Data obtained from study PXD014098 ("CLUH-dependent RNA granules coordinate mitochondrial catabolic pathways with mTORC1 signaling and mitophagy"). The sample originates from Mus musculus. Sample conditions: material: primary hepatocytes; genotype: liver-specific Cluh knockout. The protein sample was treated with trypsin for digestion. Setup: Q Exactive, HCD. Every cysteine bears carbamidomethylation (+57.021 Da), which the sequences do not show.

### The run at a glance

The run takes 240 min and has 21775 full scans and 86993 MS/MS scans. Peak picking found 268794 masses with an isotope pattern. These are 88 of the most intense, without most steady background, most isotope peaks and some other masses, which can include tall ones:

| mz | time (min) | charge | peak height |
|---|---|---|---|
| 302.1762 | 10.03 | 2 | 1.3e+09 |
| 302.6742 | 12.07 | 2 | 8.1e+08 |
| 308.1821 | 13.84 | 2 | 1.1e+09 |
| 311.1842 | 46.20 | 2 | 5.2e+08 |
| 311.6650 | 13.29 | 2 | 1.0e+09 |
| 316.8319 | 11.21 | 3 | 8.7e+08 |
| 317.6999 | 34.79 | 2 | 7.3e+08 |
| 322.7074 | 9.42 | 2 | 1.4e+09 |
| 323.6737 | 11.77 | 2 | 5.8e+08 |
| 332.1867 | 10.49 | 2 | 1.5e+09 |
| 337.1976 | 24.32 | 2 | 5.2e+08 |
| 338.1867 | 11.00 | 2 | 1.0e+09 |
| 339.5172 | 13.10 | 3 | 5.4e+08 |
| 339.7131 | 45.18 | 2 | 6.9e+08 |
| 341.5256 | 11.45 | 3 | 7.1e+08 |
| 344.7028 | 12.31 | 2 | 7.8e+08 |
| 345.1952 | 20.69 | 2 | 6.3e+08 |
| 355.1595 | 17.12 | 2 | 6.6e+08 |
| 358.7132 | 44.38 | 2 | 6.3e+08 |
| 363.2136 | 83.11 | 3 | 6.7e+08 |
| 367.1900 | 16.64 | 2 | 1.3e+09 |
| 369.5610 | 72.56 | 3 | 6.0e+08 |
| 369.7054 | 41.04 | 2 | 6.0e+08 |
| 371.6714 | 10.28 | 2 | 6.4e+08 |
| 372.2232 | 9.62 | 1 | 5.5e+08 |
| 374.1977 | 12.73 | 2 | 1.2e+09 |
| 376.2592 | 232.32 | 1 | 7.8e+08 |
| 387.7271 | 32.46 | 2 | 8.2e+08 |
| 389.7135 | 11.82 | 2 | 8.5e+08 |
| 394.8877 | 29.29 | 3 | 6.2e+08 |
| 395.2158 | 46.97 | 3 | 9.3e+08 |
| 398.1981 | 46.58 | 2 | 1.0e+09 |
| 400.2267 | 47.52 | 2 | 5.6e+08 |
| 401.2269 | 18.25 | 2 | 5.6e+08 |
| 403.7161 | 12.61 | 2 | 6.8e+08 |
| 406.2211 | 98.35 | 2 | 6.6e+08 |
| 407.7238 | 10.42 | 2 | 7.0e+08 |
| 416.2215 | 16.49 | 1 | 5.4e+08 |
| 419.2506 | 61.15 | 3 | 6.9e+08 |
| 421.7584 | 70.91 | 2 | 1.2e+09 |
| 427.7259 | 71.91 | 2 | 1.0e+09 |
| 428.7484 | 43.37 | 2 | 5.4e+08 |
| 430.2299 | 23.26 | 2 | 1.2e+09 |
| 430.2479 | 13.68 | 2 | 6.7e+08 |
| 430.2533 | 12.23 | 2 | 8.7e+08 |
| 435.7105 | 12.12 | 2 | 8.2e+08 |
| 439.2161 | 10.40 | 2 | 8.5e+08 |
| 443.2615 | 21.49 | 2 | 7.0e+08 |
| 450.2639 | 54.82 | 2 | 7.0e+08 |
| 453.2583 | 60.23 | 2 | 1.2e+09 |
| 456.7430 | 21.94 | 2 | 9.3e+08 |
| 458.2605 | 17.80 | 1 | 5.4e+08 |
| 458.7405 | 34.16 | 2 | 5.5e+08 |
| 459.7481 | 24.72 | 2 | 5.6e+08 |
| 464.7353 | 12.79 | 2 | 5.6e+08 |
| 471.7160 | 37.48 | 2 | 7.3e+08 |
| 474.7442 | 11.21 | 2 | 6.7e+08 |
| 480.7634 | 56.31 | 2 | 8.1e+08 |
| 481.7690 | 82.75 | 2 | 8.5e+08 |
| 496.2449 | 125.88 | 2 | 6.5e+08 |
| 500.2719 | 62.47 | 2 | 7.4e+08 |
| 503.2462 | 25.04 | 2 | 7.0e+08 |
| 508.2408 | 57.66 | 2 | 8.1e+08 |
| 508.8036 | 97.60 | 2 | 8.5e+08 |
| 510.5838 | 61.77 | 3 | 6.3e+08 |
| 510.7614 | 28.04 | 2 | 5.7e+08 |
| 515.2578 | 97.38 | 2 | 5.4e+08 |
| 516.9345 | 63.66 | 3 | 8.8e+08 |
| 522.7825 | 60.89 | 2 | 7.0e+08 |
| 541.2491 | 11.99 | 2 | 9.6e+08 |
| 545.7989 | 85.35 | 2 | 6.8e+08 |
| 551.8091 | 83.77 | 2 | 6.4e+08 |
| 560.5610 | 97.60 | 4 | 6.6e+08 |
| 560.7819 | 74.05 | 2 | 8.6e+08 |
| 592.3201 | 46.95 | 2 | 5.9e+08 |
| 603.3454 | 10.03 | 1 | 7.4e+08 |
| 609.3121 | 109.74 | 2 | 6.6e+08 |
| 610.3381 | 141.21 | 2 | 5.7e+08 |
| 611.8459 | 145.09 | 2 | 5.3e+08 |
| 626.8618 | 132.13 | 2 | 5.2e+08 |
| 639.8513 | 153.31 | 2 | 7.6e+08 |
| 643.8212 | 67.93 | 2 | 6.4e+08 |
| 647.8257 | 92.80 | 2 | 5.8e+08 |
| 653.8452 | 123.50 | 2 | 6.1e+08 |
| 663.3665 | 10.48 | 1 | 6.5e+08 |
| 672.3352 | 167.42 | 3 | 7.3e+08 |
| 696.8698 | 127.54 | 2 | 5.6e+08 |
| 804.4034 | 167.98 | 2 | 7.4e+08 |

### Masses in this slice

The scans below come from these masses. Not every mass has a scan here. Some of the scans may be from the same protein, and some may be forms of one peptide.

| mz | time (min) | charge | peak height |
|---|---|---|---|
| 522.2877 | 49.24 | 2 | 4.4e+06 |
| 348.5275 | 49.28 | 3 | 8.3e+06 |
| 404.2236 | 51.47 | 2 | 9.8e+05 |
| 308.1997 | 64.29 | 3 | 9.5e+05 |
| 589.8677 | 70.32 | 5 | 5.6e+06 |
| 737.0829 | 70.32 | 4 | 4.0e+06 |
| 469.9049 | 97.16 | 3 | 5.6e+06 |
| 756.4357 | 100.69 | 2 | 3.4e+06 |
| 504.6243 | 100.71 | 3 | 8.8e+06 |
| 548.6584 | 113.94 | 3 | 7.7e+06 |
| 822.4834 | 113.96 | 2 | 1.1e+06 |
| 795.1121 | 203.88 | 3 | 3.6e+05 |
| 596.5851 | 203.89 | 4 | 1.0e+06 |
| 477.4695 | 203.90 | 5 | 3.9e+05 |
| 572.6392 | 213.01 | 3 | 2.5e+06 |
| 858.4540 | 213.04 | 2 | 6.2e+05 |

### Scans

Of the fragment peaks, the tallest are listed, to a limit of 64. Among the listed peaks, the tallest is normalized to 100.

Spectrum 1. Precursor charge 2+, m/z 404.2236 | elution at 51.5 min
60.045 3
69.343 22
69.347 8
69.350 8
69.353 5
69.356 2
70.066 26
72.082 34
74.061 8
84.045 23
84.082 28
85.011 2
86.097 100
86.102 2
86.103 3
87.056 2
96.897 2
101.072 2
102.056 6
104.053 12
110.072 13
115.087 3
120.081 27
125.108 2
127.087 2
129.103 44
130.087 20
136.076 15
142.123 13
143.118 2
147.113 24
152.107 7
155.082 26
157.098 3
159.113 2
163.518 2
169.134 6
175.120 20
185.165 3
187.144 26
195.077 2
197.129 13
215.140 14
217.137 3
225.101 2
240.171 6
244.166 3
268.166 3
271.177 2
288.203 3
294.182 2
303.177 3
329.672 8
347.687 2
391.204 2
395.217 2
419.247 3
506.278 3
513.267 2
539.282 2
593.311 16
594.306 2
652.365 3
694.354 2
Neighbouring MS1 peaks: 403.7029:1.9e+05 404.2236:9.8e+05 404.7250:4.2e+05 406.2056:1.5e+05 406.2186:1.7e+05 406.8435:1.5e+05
Peptide call: LTSSMLR
Est. probability: 99%
Lower-ranked matches: none
Peak labels: S immonium 60.05 | T immonium 74.06 | L/I immonium 86.10 | M immonium 104.05 | y1 175.12 | a2 187.14 | b2-H2O 197.13 | b2 215.14 | y2-NH3 271.18 | y2 288.20 | y6 2+ 347.69 | precursor-H2O 2+ 395.22 | y3 419.25 | y4 506.28 | y5 593.31 | y6 694.35

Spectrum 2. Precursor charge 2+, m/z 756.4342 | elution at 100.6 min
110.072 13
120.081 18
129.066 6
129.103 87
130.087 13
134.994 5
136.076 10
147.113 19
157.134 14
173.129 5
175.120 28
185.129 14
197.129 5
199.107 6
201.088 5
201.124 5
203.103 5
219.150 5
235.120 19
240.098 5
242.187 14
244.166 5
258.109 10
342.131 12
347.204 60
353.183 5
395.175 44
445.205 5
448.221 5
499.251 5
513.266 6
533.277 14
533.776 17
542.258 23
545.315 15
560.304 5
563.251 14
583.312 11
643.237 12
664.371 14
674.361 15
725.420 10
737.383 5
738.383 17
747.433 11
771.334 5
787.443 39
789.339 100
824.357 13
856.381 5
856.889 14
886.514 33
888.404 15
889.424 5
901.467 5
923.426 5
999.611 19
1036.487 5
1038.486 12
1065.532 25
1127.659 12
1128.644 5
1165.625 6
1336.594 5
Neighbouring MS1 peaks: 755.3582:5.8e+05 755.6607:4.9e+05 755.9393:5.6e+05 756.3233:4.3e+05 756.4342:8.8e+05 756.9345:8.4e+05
Peptide call: ALAEQLVLEANGRK
Est. probability: 99%
Lower-ranked matches: none
Peak labels: y1-H2O 129.10 | y1-NH3 130.09 | y1 147.11 | a2 157.13 | b2 185.13 | b5 513.27 | y5 545.32 | y12 2+ 664.37 | y6 674.36 | b7 725.42 | precursor-H2O 2+ 747.43 | y7 787.44 | y8 886.51 | y9 999.61 | y10 1127.66

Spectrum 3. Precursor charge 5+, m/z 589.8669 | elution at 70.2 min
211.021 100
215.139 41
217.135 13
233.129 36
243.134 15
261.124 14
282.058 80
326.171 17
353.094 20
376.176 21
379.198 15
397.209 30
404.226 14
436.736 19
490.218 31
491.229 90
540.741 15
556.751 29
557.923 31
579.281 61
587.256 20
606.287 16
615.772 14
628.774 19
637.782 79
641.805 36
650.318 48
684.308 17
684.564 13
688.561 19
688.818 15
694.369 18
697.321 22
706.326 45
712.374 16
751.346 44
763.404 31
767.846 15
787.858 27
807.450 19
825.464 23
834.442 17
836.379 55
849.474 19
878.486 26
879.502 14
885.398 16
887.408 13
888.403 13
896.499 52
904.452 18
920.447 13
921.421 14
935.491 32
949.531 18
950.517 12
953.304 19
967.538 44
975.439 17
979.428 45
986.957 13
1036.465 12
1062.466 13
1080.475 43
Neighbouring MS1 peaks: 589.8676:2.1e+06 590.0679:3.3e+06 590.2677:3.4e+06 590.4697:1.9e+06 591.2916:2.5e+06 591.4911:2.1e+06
Peptide call: GHPFYRGNEDTPYEAVHSHPYPCSK
Est. probability: 99%
Lower-ranked matches: none
Peak labels: y6 2+ 376.18 | y4 491.23 | y9 2+ 556.75 | y14 3+ 557.92 | b10 2+ 587.26 | y10 2+ 606.29 | b11-H2O 2+ 628.77 | b11 2+ 637.78 | y11 2+ 641.81 | y12-H2O 2+ 697.32 | y12 2+ 706.33 | y6 751.35 | b13 2+ 767.85 | y13 2+ 787.86 | y14 2+ 836.38 | y22 3+ 885.40 | y7 888.40 | y8 975.44

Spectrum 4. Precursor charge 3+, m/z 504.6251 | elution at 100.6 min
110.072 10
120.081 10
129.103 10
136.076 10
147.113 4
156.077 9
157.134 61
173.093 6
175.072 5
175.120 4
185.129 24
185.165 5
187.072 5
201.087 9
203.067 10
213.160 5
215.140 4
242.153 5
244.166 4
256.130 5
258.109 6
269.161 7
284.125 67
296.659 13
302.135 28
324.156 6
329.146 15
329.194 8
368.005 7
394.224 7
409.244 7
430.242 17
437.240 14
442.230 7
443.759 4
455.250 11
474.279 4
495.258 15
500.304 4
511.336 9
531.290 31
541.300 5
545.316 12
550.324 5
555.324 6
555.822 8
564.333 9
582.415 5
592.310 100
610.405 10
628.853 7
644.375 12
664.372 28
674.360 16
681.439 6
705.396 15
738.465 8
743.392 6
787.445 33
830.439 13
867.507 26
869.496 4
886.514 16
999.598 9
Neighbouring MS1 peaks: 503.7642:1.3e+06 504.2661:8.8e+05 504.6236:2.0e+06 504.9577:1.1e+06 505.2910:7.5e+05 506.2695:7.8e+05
The same neutral mass as scan 2, at another charge and at about the same time. Shared peaks include scan 2's b2, y1, y5, y6, y7, y8, y9 and y12 2+.
Peptide call: ALAEQLVLEANGRK
Est. probability: 99%
Lower-ranked matches: none
Peak labels: y1-H2O 129.10 | y1 147.11 | a2 157.13 | b2 185.13 | internal AEQ 329.15 | y7 2+ 394.22 | internal LAEQ 442.23 | y8 2+ 443.76 | y4 474.28 | b5-H2O 495.26 | y9 2+ 500.30 | y5 545.32 | y10-H2O 2+ 555.32 | y10-NH3 2+ 555.82 | y10 2+ 564.33 | y11 2+ 628.85 | y12 2+ 664.37 | y6 674.36 | y7 787.45 | y8 886.51 | y9 999.60

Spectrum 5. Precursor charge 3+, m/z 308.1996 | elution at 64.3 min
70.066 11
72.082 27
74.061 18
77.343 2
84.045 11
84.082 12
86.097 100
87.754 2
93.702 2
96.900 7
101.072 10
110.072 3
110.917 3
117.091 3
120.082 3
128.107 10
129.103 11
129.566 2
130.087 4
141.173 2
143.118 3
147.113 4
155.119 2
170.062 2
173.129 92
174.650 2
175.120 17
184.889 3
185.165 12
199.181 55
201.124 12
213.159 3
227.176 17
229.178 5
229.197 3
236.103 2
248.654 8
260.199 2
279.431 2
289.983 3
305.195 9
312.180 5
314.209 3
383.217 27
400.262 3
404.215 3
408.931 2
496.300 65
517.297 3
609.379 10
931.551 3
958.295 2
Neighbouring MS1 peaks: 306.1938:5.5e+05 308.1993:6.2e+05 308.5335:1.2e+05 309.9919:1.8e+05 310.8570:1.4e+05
Peptide call: TVLLIAHR
Est. probability: 65%
Lower-ranked matches: TVLIIAHR [35%]
The sequence fits with Ile and with Leu.
Peak labels, taking the likeliest candidate: V immonium 72.08 | a1 74.06 | L/I immonium 86.10 | H immonium 110.07 | a2 173.13 | y1 175.12 | internal VL-CO 185.17 | internal LL-CO 199.18 | b2 201.12 | internal VL 213.16 | internal LL 227.18 | y4 2+ 248.65 | y5 2+ 305.20 | y2 312.18 | b3 314.21 | y3 383.22 | y4 496.30 | y5 609.38

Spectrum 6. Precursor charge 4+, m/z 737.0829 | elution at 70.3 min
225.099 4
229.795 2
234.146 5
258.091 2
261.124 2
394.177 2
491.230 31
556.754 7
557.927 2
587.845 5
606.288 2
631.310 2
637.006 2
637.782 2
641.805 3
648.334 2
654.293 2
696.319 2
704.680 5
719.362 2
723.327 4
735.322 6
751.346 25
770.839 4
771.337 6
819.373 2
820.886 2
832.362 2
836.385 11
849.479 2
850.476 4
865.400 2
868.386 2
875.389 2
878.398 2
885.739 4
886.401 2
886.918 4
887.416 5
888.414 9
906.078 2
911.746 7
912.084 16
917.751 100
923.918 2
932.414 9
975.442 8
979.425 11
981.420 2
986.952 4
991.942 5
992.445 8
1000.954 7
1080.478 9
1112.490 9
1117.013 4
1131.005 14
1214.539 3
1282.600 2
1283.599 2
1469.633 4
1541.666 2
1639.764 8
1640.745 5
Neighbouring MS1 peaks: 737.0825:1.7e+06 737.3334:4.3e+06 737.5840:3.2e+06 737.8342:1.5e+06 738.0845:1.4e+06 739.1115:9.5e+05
The same neutral mass as scan 3, at another charge and at about the same time. Recurring here: that scan's y6, y7, y8, y9 2+, y10 2+, y11 2+, y14 2+ and y14 3+.
Peptide call: GHPFYRGNEDTPYEAVHSHPYPCSK
Est. probability: 99%
Lower-ranked matches: none
Peak labels: internal HS 225.10 | y2 234.15 | internal PC 258.09 | internal PY 261.12 | y3 394.18 | y4 491.23 | y9 2+ 556.75 | y14 3+ 557.93 | y10 2+ 606.29 | b11 2+ 637.78 | y11 2+ 641.81 | y5 654.29 | y6 751.35 | b14 2+ 832.36 | y14 2+ 836.39 | y15-NH3 2+ 878.40 | y15 2+ 886.92 | y15 2+ M+1 887.42 | y7 888.41 | y23 3+ 917.75 | y8 975.44 | y9 1112.49 | y11 1282.60 | y11 M+1 1283.60

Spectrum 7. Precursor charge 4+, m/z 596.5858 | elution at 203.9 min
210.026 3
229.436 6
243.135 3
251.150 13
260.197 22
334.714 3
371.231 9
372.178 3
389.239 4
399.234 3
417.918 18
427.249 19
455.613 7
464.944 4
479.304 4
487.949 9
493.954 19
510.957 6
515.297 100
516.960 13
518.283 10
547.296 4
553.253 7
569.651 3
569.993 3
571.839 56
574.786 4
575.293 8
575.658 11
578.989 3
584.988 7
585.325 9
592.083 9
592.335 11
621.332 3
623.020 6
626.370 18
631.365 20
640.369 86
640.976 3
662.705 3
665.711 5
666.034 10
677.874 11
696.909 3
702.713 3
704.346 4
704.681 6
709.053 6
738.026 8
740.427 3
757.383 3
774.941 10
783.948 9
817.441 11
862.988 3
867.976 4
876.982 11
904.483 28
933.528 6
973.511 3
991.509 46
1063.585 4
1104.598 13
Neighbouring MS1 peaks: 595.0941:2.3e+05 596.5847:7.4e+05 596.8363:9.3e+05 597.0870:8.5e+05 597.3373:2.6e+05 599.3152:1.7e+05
Peptide call: LRELRVFDLHLSSWLEELK
Est. probability: 99%
Lower-ranked matches: none
Peak labels: internal EL 243.14 | internal LH 251.15 | y2 260.20 | b5 2+ 334.71 | y3-H2O 371.23 | internal LEE 372.18 | y3 389.24 | b3 399.23 | b10 3+ 427.25 | b11 3+ 464.94 | b12 3+ 493.95 | b8 2+ 515.30 | y4 518.28 | b9 2+ 571.84 | b14 3+ 584.99 | b14 3+ M+1 585.33 | precursor-H2O 4+ 592.08 | precursor-NH3 4+ 592.34 | y10 2+ 621.33 | y5 631.37 | b10 2+ 640.37 | y11 2+ 677.87 | b11 2+ 696.91 | b12 2+ 740.43 | b13-H2O 2+ 774.94 | b13 2+ 783.95 | y6 817.44 | b14-H2O 2+ 867.98 | b14 2+ 876.98 | y7 904.48 | b15 2+ 933.53 | y8-H2O 973.51 | y8 991.51 | y9 1104.60

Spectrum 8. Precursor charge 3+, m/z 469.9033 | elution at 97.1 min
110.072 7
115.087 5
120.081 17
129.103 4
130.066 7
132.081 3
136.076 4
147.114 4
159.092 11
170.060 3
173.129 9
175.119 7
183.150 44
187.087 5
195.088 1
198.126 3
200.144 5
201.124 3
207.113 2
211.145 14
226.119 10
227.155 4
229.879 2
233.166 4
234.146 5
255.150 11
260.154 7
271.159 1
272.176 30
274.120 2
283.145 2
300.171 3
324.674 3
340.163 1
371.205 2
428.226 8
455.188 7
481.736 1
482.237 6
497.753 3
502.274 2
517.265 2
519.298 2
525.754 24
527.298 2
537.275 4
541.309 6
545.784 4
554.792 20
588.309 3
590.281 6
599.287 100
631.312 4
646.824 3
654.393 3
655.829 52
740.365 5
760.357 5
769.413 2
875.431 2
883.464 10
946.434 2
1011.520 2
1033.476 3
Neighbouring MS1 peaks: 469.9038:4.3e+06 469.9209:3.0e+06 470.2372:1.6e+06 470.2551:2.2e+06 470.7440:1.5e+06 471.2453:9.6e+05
Peptide call: PLFSWEESRTR
Est. probability: 90%
Lower-ranked matches: none
Peak labels: F immonium 120.08 | W immonium 159.09 | y1 175.12 | a2 183.15 | b2 211.15 | y4 2+ 260.15 | internal SW 274.12 | y5 2+ 324.67 | y7 2+ 482.24 | y4-NH3 502.27 | y4 519.30 | y8 2+ 525.75 | y9-H2O 2+ 590.28 | y9 2+ 599.29 | y10-H2O 2+ 646.82 | y10 2+ 655.83 | b6 760.36 | y7-NH3 946.43 | y8-NH3 1033.48

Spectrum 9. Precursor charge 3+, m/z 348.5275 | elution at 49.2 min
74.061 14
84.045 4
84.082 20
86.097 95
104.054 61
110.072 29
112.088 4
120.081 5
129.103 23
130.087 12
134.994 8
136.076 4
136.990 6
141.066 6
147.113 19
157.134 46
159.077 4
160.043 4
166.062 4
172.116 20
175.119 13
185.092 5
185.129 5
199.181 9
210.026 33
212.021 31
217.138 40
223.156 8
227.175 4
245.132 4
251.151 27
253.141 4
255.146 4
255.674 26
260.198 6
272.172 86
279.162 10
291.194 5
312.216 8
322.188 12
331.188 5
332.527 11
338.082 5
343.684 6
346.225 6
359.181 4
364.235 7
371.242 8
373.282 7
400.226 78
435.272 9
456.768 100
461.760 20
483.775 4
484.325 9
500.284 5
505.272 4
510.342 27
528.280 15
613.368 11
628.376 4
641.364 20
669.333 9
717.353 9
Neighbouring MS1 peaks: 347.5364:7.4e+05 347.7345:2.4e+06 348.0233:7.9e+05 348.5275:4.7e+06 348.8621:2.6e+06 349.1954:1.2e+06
Peptide call: MLLEREPR
Est. probability: 99%
Lower-ranked matches: none
Peak labels: E-H2O immonium 84.05 | L/I immonium 86.10 | M immonium 104.05 | R-NH3 immonium 112.09 | y1 175.12 | internal LL-CO 199.18 | a2 217.14 | internal LL 227.18 | b2 245.13 | y2-NH3 255.15 | y2 272.17 | y4 2+ 279.16 | b5 2+ 322.19 | y5 2+ 343.68 | y6 2+ 400.23 | y7 2+ 456.77 | internal LERE 528.28 | y5-NH3 669.33

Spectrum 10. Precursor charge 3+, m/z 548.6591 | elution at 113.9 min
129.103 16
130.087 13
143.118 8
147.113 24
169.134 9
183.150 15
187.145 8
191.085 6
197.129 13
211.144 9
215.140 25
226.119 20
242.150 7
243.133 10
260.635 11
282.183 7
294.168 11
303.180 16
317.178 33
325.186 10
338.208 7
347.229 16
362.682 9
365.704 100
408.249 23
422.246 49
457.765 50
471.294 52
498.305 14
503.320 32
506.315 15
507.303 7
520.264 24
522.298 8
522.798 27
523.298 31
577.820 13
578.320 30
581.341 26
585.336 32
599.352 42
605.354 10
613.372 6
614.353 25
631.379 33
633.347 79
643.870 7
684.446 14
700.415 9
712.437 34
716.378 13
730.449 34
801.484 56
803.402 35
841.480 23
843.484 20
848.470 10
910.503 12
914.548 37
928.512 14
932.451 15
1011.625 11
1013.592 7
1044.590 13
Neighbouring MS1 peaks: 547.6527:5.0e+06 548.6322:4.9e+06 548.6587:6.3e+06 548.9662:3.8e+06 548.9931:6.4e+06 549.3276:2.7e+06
Peptide call: HRPELPLAVQGVSLK
Est. probability: 99%
Lower-ranked matches: none
Peak labels: y1-H2O 129.10 | y1-NH3 130.09 | y1 147.11 | internal LP-CO 183.15 | internal LP 211.14 | y4-NH3 2+ 215.14 | internal EL 243.13 | b4 2+ 260.64 | internal PLA 282.18 | b2 294.17 | b5 2+ 317.18 | y3 347.23 | b6 2+ 365.70 | b7 2+ 422.25 | b8 2+ 457.77 | y5 503.32 | y10 2+ 506.32 | b9 2+ 507.30 | b4 520.26 | a5 605.35 | y6-H2O 613.37 | y6-NH3 614.35 | y6 631.38 | b5 633.35 | y7-H2O 712.44 | y7 730.45 | y8 801.48 | b7 843.48 | y10 1011.63 | b9 1013.59
Further peaks fit a co-eluting peptide: DRILTLESMNPQVK/3 at m/z 548.63, with y4 471.29 | b4 498.31 | y5 585.34 | b5 599.35 | y6 716.38 | b7 841.48 | b8 928.51 | y8 932.45

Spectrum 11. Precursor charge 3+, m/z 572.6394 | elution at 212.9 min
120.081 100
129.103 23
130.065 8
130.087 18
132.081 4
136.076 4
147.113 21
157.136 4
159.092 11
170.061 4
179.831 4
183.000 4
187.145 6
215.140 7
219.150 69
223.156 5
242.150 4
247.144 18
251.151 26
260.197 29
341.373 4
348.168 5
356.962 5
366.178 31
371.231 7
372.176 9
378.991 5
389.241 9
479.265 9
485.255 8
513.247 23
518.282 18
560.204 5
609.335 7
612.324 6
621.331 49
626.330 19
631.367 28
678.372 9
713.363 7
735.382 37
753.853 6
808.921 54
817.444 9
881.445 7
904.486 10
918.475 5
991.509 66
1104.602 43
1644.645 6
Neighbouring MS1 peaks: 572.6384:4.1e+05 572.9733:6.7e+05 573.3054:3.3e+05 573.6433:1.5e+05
Relative to scan 7, this peptide measures about 667.42 Da lighter. Recurring here: that scan's y3, y4, y5, y6, y7, y8, y9 and y10 2+.
Peptide call: VFDLHLSSWLEELK
Est. probability: 99%
Lower-ranked matches: none
Peak labels: F immonium 120.08 | y1-H2O 129.10 | y1-NH3 130.09 | y1 147.11 | W immonium 159.09 | a2 219.15 | internal LH-CO 223.16 | b2 247.14 | internal LH 251.15 | y2 260.20 | internal DLH 366.18 | y3-H2O 371.23 | internal LEE 372.18 | y3 389.24 | internal DLHL 479.27 | internal FDLH 513.25 | y4 518.28 | y10 2+ 621.33 | y5 631.37 | y12 2+ 735.38 | y13 2+ 808.92 | y6 817.44 | b8-H2O 881.45 | y7 904.49 | y8 991.51 | y9 1104.60

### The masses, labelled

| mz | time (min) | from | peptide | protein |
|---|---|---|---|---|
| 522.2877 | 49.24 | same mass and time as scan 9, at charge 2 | MLLEREPR | Hsd3b7 |
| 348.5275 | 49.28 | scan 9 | MLLEREPR | Hsd3b7 |
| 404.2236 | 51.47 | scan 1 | LTSSMLR | Abcc6 |
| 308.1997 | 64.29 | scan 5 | TVLLIAHR (I or L uncertain) | Abcc6 (or a close relative) |
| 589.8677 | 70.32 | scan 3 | GHPFYRGNEDTPYEAVHSHPYPCSK | Hsd3b7 |
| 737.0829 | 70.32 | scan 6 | GHPFYRGNEDTPYEAVHSHPYPCSK | Hsd3b7 |
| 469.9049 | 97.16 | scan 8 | PLFSWEESRTR | Hsd3b7 |
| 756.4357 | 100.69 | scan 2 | ALAEQLVLEANGRK | Hsd3b7 |
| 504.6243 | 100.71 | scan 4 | ALAEQLVLEANGRK | Hsd3b7 |
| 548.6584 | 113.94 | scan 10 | HRPELPLAVQGVSLK | Abcc6 |
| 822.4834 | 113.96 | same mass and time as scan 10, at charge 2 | HRPELPLAVQGVSLK | Abcc6 |
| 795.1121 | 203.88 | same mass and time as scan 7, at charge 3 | LRELRVFDLHLSSWLEELK | Hsd3b7 |
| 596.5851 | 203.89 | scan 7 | LRELRVFDLHLSSWLEELK | Hsd3b7 |
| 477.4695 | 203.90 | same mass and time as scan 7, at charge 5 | LRELRVFDLHLSSWLEELK | Hsd3b7 |
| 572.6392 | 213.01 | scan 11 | VFDLHLSSWLEELK | Hsd3b7 |
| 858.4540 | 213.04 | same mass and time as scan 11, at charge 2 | VFDLHLSSWLEELK | Hsd3b7 |

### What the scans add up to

- Scans 1, 5 and 10: 3 peptides of ATP-binding cassette sub-family C member 6 (Abcc6, Q9R1S7). These scans cover residues 488-494, 1269-1283 and 1447-1454 of its 1498 residues. 1 of the peptides could also come from a close relative.
- Scans 2, 3, 4, 6, 7, 8, 9 and 11: 6 peptides of 3 beta-hydroxysteroid dehydrogenase type 7 (Hsd3b7, Q9EQC1). These scans cover residues 28-54, 139-177 and 346-356 of its 369 residues.